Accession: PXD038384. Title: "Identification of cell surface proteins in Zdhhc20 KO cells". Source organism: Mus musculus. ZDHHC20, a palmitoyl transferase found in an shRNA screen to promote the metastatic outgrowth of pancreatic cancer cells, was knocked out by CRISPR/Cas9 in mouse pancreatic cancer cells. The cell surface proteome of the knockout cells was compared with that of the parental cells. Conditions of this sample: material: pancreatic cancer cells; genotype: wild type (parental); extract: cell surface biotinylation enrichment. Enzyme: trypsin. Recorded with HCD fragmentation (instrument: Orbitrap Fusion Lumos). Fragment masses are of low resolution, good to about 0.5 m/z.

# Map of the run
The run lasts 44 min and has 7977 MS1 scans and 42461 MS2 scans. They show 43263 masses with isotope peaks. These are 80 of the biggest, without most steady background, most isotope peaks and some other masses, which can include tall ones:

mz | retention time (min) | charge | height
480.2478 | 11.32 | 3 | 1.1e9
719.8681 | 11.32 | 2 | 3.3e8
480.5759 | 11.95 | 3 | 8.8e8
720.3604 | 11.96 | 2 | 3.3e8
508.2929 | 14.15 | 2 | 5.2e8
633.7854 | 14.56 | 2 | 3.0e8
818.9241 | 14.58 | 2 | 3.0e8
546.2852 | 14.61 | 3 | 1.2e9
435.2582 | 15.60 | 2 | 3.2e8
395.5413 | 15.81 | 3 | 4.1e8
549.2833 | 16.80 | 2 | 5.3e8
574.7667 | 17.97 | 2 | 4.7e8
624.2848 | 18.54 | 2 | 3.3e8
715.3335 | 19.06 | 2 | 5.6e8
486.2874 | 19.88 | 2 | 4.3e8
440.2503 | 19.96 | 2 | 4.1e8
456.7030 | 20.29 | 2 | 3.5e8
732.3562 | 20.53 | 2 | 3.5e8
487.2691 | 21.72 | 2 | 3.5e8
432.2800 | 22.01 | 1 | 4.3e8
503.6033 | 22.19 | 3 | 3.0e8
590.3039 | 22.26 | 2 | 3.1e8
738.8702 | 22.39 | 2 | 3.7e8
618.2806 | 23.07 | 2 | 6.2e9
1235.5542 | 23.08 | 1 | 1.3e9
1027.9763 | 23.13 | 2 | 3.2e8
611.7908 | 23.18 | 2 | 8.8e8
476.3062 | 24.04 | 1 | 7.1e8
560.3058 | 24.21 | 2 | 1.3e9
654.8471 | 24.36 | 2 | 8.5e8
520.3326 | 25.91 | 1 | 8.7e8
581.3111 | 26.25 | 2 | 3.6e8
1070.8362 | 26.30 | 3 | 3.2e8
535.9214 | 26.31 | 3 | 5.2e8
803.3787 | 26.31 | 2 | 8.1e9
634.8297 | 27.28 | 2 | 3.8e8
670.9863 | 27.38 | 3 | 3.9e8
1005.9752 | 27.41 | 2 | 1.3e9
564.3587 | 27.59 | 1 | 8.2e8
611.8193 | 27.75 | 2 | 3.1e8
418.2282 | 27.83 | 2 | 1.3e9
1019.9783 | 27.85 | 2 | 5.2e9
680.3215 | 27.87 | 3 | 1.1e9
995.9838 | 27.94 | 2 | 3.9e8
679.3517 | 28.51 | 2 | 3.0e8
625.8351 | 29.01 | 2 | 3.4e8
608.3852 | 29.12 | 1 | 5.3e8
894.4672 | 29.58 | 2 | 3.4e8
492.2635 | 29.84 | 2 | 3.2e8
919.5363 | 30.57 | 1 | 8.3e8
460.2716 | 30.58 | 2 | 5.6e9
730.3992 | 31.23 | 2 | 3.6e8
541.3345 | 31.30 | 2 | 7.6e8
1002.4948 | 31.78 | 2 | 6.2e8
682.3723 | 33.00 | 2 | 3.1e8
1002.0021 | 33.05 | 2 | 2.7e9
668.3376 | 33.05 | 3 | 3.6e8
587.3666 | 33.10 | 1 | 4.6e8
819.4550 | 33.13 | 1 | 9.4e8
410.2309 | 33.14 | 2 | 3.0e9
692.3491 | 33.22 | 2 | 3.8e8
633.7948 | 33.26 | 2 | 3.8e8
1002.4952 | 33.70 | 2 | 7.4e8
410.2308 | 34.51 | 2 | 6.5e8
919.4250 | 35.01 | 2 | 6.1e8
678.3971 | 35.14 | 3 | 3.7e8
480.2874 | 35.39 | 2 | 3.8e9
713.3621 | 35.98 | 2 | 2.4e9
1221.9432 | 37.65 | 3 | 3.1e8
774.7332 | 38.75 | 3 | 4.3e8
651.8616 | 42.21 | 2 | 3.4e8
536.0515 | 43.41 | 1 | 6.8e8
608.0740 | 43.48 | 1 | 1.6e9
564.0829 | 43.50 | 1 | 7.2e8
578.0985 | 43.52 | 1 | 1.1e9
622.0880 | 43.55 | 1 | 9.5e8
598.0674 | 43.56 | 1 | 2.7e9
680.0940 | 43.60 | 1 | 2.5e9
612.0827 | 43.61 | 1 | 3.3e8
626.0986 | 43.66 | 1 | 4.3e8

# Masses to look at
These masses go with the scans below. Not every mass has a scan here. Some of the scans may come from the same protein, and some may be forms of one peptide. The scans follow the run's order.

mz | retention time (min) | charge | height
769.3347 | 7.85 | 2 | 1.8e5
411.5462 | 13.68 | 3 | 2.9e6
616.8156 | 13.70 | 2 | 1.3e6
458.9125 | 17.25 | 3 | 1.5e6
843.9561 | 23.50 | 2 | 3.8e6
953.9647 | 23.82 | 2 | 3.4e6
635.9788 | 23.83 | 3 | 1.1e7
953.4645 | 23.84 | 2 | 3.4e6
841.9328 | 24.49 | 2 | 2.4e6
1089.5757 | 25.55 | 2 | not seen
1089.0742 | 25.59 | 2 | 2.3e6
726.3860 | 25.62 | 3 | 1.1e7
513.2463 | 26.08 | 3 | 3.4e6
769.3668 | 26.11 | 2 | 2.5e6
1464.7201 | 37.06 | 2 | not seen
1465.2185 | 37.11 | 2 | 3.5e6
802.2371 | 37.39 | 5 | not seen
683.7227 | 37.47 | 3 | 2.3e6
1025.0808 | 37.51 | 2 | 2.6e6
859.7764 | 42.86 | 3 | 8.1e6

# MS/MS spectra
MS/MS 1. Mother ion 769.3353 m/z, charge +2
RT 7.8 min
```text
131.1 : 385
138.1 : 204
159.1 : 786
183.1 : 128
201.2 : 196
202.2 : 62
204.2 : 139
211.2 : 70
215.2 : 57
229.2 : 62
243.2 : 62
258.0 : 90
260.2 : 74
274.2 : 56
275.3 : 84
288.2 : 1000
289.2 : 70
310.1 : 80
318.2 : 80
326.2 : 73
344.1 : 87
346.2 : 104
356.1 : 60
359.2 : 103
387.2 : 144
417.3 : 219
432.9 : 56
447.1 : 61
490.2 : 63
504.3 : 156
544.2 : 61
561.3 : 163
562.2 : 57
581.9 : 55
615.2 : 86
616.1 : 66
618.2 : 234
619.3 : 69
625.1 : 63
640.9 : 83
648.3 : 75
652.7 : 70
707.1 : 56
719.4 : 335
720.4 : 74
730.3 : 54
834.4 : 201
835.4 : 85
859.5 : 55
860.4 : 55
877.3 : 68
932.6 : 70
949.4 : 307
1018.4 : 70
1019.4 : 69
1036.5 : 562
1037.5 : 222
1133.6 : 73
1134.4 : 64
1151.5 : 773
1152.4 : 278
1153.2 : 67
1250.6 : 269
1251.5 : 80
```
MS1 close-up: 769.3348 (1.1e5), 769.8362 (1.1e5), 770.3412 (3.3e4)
Marked peaks: a2 131.1 | b2 159.1 | a3 260.2 | y2 275.3 | b3 288.2 | y3 346.2 | a4 359.2 | b4 387.2 | y4 417.3 | y5 504.3 | y6 561.3 | y6 13C 562.2 | y7 618.2 | y7 13C 619.3 | y8 719.4 | y8 13C 720.4 | y9 834.4 | y9 13C 835.4 | y10 949.4 | y11-H2O 1018.4 | y11 1036.5 | y11 13C 1037.5 | y12-H2O 1133.6 | y12 1151.5 | y12 13C 1152.4 | y13 1250.6 | y13 13C 1251.5
Proposed peptides:
1. SAEVDSDDTGGSAAQK, 0.99

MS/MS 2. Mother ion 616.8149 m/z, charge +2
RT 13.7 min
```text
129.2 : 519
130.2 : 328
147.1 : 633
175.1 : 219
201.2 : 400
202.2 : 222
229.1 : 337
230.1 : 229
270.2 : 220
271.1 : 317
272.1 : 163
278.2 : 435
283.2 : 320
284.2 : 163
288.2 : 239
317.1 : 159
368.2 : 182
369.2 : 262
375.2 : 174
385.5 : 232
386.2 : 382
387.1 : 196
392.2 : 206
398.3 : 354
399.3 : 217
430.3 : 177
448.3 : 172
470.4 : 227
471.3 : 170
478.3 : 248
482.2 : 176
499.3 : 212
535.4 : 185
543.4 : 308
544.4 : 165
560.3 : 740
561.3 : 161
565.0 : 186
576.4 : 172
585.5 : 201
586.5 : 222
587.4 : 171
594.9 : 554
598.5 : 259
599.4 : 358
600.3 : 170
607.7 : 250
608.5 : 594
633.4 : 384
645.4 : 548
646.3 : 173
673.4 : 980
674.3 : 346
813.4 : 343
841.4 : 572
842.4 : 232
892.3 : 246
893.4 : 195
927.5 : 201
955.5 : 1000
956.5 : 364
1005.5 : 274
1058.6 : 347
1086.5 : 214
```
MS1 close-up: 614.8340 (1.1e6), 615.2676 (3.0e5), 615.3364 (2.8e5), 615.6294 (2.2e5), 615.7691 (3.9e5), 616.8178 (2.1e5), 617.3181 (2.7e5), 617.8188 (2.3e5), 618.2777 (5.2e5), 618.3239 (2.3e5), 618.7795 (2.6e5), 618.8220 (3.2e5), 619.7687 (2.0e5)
Marked peaks: y1-H2O 129.2 | y1 147.1 | b2-H2O 270.2 | b2-NH3 271.1 | y2 278.2 | b2 288.2 | y3-NH3 375.2 | y3 392.2 | b9²⁺ 478.3 | y5 560.3 | y5 13C 561.3 | y6 673.4 | y6 13C 674.3 | b8 841.4 | b8 13C 842.4 | y9-H2O or a9 927.5 | b9 955.5 | b9 13C 956.5 | b10 1086.5
Proposed peptides:
1. MRTGNLPANMK, 0.99

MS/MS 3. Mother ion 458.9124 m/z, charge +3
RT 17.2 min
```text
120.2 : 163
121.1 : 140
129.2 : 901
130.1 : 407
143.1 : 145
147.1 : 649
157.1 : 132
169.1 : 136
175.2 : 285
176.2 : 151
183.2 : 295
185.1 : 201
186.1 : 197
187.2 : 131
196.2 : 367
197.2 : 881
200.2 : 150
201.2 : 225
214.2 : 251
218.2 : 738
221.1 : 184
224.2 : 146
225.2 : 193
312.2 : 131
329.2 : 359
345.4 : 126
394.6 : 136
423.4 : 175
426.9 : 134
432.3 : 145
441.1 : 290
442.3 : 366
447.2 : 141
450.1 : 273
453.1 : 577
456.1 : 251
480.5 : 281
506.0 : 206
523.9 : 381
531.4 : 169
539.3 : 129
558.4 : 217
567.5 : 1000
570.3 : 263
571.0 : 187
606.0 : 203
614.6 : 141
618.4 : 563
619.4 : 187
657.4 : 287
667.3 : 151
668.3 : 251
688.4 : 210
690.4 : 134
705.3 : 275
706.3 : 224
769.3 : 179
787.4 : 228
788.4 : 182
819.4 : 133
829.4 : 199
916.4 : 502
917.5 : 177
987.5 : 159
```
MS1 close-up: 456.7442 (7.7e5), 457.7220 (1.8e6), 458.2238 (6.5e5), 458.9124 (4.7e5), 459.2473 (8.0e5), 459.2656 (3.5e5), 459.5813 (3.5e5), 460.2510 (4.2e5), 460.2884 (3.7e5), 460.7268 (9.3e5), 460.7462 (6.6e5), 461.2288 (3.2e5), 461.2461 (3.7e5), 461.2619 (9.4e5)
Marked peaks: y1-H2O 129.2 | y1 147.1 | a2 214.2 | y2 218.2 | b2-NH3 225.2 | b3-NH3 312.2 | b3 329.2 | parent-H2O³⁺ 453.1 | y8²⁺ 480.5 | y9²⁺ 523.9 | y10²⁺ 567.5 | y6 690.4
Proposed peptides:
1. QISSLRDEVEAK, 0.95

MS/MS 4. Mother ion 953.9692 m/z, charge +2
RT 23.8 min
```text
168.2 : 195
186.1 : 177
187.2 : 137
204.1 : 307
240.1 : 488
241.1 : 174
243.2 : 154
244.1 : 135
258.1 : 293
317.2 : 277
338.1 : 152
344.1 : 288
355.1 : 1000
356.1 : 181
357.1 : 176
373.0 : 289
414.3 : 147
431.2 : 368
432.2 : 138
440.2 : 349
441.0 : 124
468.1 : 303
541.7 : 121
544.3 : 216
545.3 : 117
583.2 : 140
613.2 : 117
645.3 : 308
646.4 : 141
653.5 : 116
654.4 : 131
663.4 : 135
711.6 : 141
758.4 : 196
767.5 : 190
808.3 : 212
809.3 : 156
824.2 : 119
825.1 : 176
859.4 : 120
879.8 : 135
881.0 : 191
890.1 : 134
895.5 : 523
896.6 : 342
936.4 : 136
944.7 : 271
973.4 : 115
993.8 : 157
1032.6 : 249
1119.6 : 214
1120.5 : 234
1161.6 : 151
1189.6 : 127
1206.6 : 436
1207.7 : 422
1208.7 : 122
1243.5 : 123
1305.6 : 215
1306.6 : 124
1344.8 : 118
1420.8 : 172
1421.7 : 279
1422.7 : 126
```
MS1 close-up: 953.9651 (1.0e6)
Marked peaks: b2-H2O 240.1 | y2-NH3 243.2 | b2 258.1 | y3 317.2 | b3-H2O 355.1 | b3 373.0 | y4-NH3 414.3 | y4 431.2 | y4 13C 432.2 | b4-H2O 468.1 | y5 544.3 | b5-H2O 583.2 | y6 645.3 | y6 13C 646.4 | y12²⁺ 653.5 | y14²⁺ 767.5 | y7 808.3 | y15²⁺ 825.1 | y8 895.5 | y8 13C 896.6 | y9 1032.6 | y10 1119.6 | y11 1206.6 | b11-H2O 1243.5 | y12 1305.6 | y12 13C 1306.6 | y13 1420.8
Proposed peptides:
1. EQDIDVSSHSYTINGLK selected as M+1, 0.99

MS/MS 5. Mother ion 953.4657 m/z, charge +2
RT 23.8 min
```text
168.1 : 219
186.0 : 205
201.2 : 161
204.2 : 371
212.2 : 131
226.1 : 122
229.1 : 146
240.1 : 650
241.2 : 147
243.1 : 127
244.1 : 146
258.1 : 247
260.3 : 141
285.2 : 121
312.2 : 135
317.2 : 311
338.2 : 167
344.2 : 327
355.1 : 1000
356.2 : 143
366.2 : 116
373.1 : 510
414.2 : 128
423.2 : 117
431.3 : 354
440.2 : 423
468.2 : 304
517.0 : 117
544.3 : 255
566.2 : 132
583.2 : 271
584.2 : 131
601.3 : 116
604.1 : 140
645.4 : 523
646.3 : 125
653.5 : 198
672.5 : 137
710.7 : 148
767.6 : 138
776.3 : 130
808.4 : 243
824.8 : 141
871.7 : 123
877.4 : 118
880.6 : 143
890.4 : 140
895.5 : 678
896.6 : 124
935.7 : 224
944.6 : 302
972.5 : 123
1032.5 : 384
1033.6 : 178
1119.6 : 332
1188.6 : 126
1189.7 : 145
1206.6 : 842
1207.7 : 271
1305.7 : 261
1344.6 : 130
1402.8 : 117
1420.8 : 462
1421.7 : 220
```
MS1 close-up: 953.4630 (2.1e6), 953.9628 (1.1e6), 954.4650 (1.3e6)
Marked peaks: b2-H2O 240.1 | y2-NH3 243.1 | b2 258.1 | y2 260.3 | y3 317.2 | b3-H2O 355.1 | b3 373.1 | y4-NH3 414.2 | y4 431.3 | b4-H2O 468.2 | y9²⁺ 517.0 | y5 544.3 | b5-H2O 583.2 | b5 601.3 | y11²⁺ 604.1 | y6 645.4 | y6 13C 646.3 | y12²⁺ 653.5 | y14²⁺ 767.6 | y7 808.4 | y15²⁺ 824.8 | y8 895.5 | y8 13C 896.6 | parent-H2O²⁺ 944.6 | y9 1032.5 | y9 13C 1033.6 | y10 1119.6 | y11-H2O 1188.6 | y11 1206.6 | y11 13C 1207.7 | y12 1305.7 | b12-H2O 1344.6 | y13 1420.8 | y13 13C 1421.7
Proposed peptides:
1. EQDIDVSSHSYTINGLK, 0.99

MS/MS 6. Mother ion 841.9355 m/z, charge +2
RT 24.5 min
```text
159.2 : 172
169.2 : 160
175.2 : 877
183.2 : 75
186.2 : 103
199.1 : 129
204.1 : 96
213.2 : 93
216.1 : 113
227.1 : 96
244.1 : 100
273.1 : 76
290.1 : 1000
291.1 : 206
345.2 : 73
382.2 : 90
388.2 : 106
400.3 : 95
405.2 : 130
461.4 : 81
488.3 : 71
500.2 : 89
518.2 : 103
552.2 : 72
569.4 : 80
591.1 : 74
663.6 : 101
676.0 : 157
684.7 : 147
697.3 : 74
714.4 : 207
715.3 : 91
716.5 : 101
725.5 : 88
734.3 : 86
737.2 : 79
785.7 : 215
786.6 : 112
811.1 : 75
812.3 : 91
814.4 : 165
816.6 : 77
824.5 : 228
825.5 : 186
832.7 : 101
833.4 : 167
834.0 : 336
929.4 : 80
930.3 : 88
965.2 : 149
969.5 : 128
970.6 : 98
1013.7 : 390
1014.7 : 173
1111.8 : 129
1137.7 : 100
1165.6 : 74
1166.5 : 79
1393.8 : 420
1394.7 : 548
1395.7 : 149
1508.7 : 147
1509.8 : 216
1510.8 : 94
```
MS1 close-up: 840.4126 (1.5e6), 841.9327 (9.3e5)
Marked peaks: y1 175.2 | y2-NH3 273.1 | y2 290.1 | y3-NH3 388.2 | y3 405.2 | y4-H2O 500.2 | y4 518.2 | b5-NH3 697.3 | b5 714.4 | b5 13C 715.3 | a6 814.4 | y7-NH3 or b6-H2O 824.5 | y8 969.5 | y8 13C 970.6 | b9 1165.6 | b11 1393.8 | b12 1508.7
Proposed peptides:
1. WEQNRQPLLLDDR, 0.99

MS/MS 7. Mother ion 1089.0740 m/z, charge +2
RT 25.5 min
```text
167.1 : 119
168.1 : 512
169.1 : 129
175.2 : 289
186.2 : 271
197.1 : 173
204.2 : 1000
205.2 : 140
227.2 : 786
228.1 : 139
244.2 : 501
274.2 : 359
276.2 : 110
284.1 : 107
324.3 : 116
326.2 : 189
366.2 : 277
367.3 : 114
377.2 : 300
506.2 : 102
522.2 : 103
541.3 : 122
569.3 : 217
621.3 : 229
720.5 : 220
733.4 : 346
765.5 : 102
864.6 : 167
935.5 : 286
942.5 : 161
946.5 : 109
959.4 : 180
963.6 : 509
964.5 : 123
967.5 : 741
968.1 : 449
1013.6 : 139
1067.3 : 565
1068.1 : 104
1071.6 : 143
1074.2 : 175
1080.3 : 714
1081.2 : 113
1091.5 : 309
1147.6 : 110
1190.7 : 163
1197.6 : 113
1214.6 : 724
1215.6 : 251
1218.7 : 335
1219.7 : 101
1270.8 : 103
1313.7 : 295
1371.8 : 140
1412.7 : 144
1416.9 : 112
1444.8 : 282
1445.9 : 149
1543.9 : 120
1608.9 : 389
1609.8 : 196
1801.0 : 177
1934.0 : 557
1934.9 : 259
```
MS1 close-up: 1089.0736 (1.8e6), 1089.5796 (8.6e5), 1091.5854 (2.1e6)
Marked peaks: y1 175.2 | b2-NH3 227.2 | b2 244.2 | y2 276.2 | b3-NH3 324.3 | y3 377.2 | y4 506.2 | a5 541.3 | b5 569.3 | y6 733.4 | b7 765.5 | b8 864.6 | a9 935.5 | y8-NH3 942.5 | b9-NH3 946.5 | y8 959.4 | b9 963.6 | b9 13C 964.5 | y18²⁺ 967.5 | y9-NH3 1013.6 | parent-H2O²⁺ 1080.3 | b11 1147.6 | a12 1190.7 | y11-NH3 1197.6 | y11 1214.6 | y11 13C 1215.6 | b12 1218.7 | b12 13C 1219.7 | y12 1313.7 | y13 1412.7 | b14 1444.8 | b14 13C 1445.9 | b15 1543.9 | y15 1608.9 | y15 13C 1609.8 | b17 1801.0 | y18 1934.0 | y18 13C 1934.9
Proposed peptides:
1. SRPPMPVVVPSAPEVQETTR, 0.99

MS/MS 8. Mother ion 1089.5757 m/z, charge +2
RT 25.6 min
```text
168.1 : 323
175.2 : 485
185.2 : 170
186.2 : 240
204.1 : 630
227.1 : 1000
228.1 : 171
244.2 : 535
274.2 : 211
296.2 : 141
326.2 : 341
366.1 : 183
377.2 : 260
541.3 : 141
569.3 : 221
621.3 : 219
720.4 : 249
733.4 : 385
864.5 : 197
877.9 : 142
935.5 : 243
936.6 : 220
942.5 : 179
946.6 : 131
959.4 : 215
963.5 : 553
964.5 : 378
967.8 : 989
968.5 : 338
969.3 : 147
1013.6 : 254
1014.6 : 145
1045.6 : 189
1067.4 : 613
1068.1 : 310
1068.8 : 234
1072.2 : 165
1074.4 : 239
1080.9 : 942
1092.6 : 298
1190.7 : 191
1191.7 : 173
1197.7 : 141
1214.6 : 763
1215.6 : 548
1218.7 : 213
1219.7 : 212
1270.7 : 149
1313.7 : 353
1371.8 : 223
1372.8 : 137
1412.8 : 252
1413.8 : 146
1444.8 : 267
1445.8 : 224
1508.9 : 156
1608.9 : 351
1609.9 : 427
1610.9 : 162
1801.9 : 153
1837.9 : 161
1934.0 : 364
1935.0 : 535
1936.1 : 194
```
Marked peaks: y1 175.2 | b2-NH3 227.1 | b2 244.2 | y3 377.2 | a5 541.3 | b5 569.3 | y6 733.4 | b8 864.5 | a9 935.5 | y8-NH3 942.5 | b9-NH3 946.6 | y8 959.4 | b9 963.5 | b9 13C 964.5 | y18²⁺ 967.8 | y9-NH3 1013.6 | y9-NH3 13C 1014.6 | y19²⁺ 1045.6 | a12 1190.7 | y11-NH3 1197.7 | y11 1214.6 | y11 13C 1215.6 | b12 1218.7 | y12 1313.7 | y13 1412.8 | y13 13C 1413.8 | b14 1444.8 | b14 13C 1445.8 | y15 1608.9 | y15 13C 1609.9 | y18 1934.0 | y18 13C 1935.0
Proposed peptides:
1. SRPPMPVVVPSAPEVQETTR selected as M+1, 0.99

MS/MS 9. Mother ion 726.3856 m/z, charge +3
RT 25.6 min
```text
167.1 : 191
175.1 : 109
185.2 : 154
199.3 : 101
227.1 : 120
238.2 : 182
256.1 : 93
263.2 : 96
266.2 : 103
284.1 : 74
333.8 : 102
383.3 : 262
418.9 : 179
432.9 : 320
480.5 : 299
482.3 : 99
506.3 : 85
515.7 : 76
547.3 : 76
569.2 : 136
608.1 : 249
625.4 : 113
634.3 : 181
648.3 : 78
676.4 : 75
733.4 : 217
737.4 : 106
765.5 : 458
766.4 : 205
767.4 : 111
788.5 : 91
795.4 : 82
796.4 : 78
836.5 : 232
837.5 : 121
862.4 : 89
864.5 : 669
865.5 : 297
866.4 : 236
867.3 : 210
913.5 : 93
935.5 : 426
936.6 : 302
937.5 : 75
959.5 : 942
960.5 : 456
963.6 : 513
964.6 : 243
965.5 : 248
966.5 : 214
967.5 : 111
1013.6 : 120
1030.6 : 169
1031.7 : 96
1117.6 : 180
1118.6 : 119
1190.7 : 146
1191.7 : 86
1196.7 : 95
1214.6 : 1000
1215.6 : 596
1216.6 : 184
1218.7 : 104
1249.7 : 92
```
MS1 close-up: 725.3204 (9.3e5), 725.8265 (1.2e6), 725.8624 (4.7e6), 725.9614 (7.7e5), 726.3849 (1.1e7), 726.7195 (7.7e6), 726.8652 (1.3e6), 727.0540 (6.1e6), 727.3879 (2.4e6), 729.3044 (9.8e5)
The same neutral mass as scan 7, in a different charge state and at about the same time. Shared peaks include scan 7's b8, b9, b12, y1, y4, y6, y8 and y11.
Marked peaks: y1 175.1 | b2-NH3 227.1 | b6²⁺ 333.8 | b7²⁺ 383.3 | b8²⁺ 432.9 | y8²⁺ 480.5 | b9²⁺ 482.3 | y4 506.3 | y9²⁺ 515.7 | b5 569.2 | y11²⁺ 608.1 | y5 634.3 | y6 733.4 | a7 737.4 | b7 765.5 | b7 13C 766.4 | b16²⁺ or a8 836.5 | y7 862.4 | b8 864.5 | b8 13C 865.5 | y8 959.5 | y8 13C 960.5 | b9 963.6 | b9 13C 964.6 | y9 1030.6 | y9 13C 1031.7 | y10 1117.6 | y10 13C 1118.6 | y11-H2O 1196.7 | y11 1214.6 | y11 13C 1215.6 | b12 1218.7
Proposed peptides:
1. SRPPMPVVVPSAPEVQETTR, 0.99

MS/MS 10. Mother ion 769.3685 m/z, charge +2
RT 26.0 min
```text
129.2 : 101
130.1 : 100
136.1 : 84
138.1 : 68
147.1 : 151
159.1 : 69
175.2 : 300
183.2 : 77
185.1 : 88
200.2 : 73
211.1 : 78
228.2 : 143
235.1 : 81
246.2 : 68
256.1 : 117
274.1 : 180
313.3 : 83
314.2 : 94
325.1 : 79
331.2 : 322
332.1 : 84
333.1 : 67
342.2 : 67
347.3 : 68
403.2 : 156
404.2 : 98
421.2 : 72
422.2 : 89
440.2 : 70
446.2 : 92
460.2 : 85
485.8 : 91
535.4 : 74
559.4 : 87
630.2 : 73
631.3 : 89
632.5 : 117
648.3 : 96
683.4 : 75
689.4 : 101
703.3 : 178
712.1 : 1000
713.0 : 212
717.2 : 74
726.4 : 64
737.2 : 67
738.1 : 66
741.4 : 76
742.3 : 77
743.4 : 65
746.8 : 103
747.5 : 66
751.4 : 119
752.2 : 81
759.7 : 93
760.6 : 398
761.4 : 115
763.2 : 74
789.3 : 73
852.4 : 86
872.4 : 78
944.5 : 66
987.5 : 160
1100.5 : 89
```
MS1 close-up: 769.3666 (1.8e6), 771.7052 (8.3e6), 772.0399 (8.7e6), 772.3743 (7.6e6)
Marked peaks: y1 175.2 | a3 246.2 | b3-H2O 256.1 | b3 274.1 | y2-H2O 313.3 | y2-NH3 314.2 | y2 331.2 | b4-H2O 403.2 | b4 421.2 | y3 446.2 | y9²⁺ 559.4 | b6-NH3 or y5-NH3 631.3 | y5 or b6 648.3 | y11²⁺ 683.4 | y12²⁺ 712.1 | parent-H2O²⁺ 760.6 | y8-NH3 987.5 | y9-NH3 1100.5
Proposed peptides:
1. DGTFLNLESDDRR, 0.99

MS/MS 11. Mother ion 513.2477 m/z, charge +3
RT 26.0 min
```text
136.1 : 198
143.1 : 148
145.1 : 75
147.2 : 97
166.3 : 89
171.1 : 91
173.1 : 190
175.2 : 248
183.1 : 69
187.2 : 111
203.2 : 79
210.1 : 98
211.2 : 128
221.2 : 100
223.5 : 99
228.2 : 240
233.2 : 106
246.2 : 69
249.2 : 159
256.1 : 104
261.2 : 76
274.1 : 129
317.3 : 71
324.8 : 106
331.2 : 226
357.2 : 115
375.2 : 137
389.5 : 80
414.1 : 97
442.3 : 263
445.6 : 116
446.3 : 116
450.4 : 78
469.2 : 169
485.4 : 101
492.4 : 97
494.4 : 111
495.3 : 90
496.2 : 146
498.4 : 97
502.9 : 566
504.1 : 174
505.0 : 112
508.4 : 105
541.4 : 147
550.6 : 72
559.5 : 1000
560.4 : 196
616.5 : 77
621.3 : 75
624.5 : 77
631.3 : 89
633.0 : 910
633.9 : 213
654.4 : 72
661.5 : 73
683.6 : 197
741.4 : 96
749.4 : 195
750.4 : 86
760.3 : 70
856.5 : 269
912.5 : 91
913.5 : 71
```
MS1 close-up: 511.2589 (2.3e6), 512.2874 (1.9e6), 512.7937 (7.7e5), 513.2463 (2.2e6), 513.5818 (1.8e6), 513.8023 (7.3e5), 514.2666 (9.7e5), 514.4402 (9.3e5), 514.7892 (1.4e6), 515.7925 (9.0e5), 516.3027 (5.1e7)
Same neutral mass as scan 10, in a different charge state and at about the same time. Recurring here: that scan's b3, y1, y2, y3, y9²⁺ and y11²⁺.
Marked peaks: a2 145.1 | y2²⁺ 166.3 | b2 173.1 | y1 175.2 | a3 246.2 | b3-H2O 256.1 | b3 274.1 | b6²⁺ or y5²⁺ 324.8 | y2 331.2 | y6²⁺ 389.5 | y7²⁺ or b8²⁺ 445.6 | y3 446.3 | y8²⁺ 502.9 | y9²⁺ 559.5 | y5-NH3 or b6-NH3 631.3 | y10²⁺ 633.0 | y11²⁺ 683.6 | y6-NH3 760.3
Proposed peptides:
1. DGTFLNLESDDRR, 0.99

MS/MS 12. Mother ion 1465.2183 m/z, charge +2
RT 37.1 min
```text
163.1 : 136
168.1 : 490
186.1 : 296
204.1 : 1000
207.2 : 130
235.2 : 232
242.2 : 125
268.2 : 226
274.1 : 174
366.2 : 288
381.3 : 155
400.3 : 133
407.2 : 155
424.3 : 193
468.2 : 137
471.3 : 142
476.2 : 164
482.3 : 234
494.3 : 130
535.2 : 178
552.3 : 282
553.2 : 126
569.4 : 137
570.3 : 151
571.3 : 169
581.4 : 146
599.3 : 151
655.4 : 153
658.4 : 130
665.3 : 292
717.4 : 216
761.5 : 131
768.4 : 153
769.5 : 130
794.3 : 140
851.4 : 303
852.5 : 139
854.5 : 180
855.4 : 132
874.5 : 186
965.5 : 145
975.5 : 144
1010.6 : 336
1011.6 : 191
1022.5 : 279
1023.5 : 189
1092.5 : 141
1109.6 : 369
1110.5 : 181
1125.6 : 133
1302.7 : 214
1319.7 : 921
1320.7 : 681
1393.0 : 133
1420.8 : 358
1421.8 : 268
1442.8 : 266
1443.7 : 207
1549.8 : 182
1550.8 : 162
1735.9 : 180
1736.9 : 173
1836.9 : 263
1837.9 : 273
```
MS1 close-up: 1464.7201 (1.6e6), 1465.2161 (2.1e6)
Marked peaks: a2 207.2 | b2 235.2 | b4 407.2 | y3 424.3 | b5-H2O 476.2 | b5 494.3 | y4-NH3 535.2 | y4 552.3 | y4 13C 553.2 | y5 665.3 | b8-H2O 761.5 | y6 794.3 | y7 851.4 | y7 13C 852.5 | b9-H2O 874.5 | y8 965.5 | b10-H2O 975.5 | y9 1022.5 | y9 13C 1023.5 | b11 or y10-NH3 1092.5 | y10 1109.6 | y10 13C 1110.5 | y12-NH3 1302.7 | y12 1319.7 | y12 13C 1320.7 | y13 1420.8 | y13 13C 1421.8 | y14 1549.8 | y14 13C 1550.8 | y15 1735.9 | y15 13C 1736.9 | y16 1836.9 | y16 13C 1837.9
Proposed peptides:
1. AYATSPTSITVTWETPLSGNGEIQNYK selected as M+1, 0.99

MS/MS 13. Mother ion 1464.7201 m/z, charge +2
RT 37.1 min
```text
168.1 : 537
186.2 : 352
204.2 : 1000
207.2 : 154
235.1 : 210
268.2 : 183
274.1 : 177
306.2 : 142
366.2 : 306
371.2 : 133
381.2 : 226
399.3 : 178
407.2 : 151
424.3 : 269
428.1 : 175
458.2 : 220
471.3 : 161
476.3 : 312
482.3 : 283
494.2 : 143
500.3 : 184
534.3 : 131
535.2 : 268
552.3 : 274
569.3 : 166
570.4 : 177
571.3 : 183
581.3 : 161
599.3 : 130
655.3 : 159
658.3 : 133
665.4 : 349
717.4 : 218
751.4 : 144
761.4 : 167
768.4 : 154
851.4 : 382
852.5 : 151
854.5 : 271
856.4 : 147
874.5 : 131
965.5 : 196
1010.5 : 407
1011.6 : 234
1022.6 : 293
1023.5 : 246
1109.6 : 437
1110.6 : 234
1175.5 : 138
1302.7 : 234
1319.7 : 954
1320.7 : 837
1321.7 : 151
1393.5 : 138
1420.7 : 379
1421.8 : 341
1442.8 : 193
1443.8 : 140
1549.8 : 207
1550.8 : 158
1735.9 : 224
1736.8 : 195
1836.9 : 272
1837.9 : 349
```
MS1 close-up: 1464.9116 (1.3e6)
Marked peaks: a2 207.2 | b2 235.1 | b3 306.2 | b4 407.2 | y3 424.3 | b5-H2O 476.3 | b5 494.2 | y4-H2O 534.3 | y4-NH3 535.2 | y4 552.3 | y5 665.4 | a8 751.4 | b8-H2O 761.4 | y7 851.4 | y7 13C 852.5 | b9-H2O 874.5 | y8 965.5 | y9 1022.6 | y10 1109.6 | y10 13C 1110.6 | b12-H2O 1175.5 | y12-NH3 1302.7 | y12 1319.7 | y12 13C 1320.7 | y13 1420.7 | y13 13C 1421.8 | y14 1549.8 | y14 13C 1550.8 | y15 1735.9 | y15 13C 1736.8 | y16 1836.9 | y16 13C 1837.9
Proposed peptides:
1. AYATSPTSITVTWETPLSGNGEIQNYK, 0.99

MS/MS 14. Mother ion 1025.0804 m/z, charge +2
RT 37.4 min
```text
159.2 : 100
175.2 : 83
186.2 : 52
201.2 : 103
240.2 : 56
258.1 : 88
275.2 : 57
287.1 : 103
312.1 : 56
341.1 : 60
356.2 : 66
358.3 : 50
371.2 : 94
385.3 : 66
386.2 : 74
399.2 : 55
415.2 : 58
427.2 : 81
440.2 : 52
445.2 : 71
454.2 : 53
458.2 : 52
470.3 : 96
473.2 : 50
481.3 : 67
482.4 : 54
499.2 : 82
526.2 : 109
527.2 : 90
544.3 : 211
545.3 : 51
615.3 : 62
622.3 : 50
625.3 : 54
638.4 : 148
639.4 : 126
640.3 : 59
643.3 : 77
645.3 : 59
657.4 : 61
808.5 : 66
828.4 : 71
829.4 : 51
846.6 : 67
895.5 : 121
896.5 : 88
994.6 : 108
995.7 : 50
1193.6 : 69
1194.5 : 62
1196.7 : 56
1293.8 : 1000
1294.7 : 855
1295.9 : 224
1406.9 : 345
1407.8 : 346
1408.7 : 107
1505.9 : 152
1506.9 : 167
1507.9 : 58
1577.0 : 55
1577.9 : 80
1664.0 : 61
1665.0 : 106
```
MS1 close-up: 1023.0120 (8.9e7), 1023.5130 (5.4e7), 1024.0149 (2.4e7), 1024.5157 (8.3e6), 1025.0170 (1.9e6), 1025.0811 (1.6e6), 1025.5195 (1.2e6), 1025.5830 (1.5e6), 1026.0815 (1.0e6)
Marked peaks: y1 175.2 | b2 201.2 | b3-H2O 240.2 | b3 258.1 | y3-NH3 356.2 | a4 358.3 | b4 386.2 | a5 445.2 | y4 470.3 | b5 473.2 | b6-H2O 526.2 | b6 544.3 | b6 13C 545.3 | a7 615.3 | b7-H2O 625.3 | y6 638.4 | b7 643.3 | y8 808.5 | y9 895.5 | y10 994.6 | y10 13C 995.7 | y12 1196.7 | y13 1293.8 | y13 13C 1294.7 | y14 1406.9 | y14 13C 1407.8 | y15 1505.9 | y15 13C 1506.9 | y16 1577.0 | y17 1664.0
Proposed peptides:
1. VTGQSAVLPCVVSGLPAPVVR, 0.99

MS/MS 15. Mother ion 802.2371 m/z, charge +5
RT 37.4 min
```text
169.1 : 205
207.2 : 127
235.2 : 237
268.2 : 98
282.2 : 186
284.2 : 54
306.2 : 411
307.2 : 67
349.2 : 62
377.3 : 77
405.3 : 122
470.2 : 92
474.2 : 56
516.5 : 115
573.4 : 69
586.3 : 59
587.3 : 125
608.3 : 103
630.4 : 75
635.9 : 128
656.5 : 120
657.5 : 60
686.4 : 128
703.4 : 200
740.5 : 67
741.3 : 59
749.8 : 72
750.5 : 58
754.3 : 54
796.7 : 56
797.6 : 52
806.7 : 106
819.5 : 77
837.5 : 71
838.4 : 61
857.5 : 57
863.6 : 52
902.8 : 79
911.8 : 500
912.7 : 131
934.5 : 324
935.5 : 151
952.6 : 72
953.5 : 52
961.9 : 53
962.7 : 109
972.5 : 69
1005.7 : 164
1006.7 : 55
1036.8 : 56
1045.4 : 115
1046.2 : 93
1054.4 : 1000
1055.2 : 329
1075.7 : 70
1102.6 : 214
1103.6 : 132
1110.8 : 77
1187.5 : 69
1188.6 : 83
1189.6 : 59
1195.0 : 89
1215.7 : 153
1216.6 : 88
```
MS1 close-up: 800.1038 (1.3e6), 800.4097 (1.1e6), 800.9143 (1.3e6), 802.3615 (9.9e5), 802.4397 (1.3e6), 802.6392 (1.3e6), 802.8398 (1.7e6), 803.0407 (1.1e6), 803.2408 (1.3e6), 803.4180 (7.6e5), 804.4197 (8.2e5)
Marked peaks: a2 207.2 | b2 235.2 | b3 306.2 | a4 377.3 | b4 405.3 | y4 470.2 | b6 573.4 | b7 686.4 | y6-NH3 or y19³⁺ 703.4 | y14²⁺ 806.7 | y7 857.5 | y16²⁺ 911.8 | y18²⁺ 1005.7 | y19-H2O²⁺ 1045.4 | y19²⁺ 1054.4 | y20²⁺ 1110.8 | y22²⁺ 1195.0
Proposed peptides:
1. SFAVPAIPPPGPPLYDPALPSTPLLSQQALNHHIHSVK, 0.90

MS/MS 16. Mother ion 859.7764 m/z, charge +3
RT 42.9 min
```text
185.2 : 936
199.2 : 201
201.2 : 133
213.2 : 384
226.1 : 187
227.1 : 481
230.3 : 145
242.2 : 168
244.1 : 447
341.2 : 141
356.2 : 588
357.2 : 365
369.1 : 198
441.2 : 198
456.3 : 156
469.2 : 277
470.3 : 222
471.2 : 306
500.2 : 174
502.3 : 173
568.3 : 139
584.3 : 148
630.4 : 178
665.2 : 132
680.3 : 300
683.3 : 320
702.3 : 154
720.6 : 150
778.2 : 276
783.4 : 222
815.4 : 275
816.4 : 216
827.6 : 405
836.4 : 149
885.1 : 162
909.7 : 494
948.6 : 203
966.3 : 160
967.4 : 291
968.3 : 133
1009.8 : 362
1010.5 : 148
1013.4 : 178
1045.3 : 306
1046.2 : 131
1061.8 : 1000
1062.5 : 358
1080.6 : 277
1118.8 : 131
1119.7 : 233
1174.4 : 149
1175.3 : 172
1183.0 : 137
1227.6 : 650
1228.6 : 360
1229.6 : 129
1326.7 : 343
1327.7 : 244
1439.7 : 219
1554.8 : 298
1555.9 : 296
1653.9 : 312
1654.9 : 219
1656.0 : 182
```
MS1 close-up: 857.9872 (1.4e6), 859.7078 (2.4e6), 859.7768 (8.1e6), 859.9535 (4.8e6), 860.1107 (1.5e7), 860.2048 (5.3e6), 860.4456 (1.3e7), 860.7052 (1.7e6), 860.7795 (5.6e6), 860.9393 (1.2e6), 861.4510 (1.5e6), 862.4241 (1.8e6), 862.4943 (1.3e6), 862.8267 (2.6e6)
Marked peaks: a2 185.2 | b2 213.2 | b3 341.2 | b4 456.3 | b6-NH3 665.2 | y6 680.3 | y12²⁺ 720.6 | y13²⁺ 778.2 | a7 or y20-H2O³⁺ 783.4 | y14²⁺ 827.6 | y7 836.4 | y16²⁺ 948.6 | y8 967.4 | y8 13C 968.3 | y17²⁺ 1013.4 | y18²⁺ 1061.8 | y9 1080.6 | y20²⁺ 1183.0 | y10 1227.6 | y10 13C 1228.6 | y11 1326.7 | y11 13C 1327.7 | y12 1439.7 | y13 1554.8 | y13 13C 1555.9 | y14 1653.9 | y14 13C 1654.9
Proposed peptides:
1. VLQDPEEIVDLVFLMRPSSMMK, 0.99

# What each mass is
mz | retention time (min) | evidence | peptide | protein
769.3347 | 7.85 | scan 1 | SAEVDSDDTGGSAAQK | Kif5b
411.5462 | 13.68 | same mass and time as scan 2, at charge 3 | MRTGNLPANMK | Ptpra (or a close relative)
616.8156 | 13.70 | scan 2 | MRTGNLPANMK | Ptpra (or a close relative)
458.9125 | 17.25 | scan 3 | QISSLRDEVEAK | Kif5b
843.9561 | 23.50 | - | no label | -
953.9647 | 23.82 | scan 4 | EQDIDVSSHSYTINGLK selected as M+1 | Neo1
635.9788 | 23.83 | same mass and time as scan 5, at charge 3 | EQDIDVSSHSYTINGLK | Neo1
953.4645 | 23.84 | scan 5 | EQDIDVSSHSYTINGLK | Neo1
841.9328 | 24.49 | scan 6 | WEQNRQPLLLDDR | Neo1
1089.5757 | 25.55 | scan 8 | SRPPMPVVVPSAPEVQETTR selected as M+1 | Neo1
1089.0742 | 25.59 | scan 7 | SRPPMPVVVPSAPEVQETTR | Neo1
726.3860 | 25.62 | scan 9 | SRPPMPVVVPSAPEVQETTR | Neo1
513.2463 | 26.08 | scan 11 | DGTFLNLESDDRR | Neo1
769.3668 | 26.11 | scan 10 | DGTFLNLESDDRR | Neo1
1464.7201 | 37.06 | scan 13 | AYATSPTSITVTWETPLSGNGEIQNYK | Neo1
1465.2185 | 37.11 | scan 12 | AYATSPTSITVTWETPLSGNGEIQNYK selected as M+1 | Neo1
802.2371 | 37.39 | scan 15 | SFAVPAIPPPGPPLYDPALPSTPLLSQQALNHHIHSVK | Neo1
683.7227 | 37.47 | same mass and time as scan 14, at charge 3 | VTGQSAVLPCVVSGLPAPVVR | Neo1
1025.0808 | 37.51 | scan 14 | VTGQSAVLPCVVSGLPAPVVR | Neo1
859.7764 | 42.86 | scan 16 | VLQDPEEIVDLVFLMRPSSMMK | Neo1

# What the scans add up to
- Scans 1 and 3: 2 peptides of Kinesin-1 heavy chain (Kif5b, Q61768). These scans cover residues 715-726 and 814-829 of its 963 residues.
- Scans 4, 5, 6, 7, 8, 9, 10, 11, 12, 13, 14, 15 and 16: 8 peptides of Neogenin (Neo1, P97798). These scans cover residues 100-112, 196-208, 250-292, 578-604, 615-631, 1392-1429 and 1439-1458 of its 1492 residues.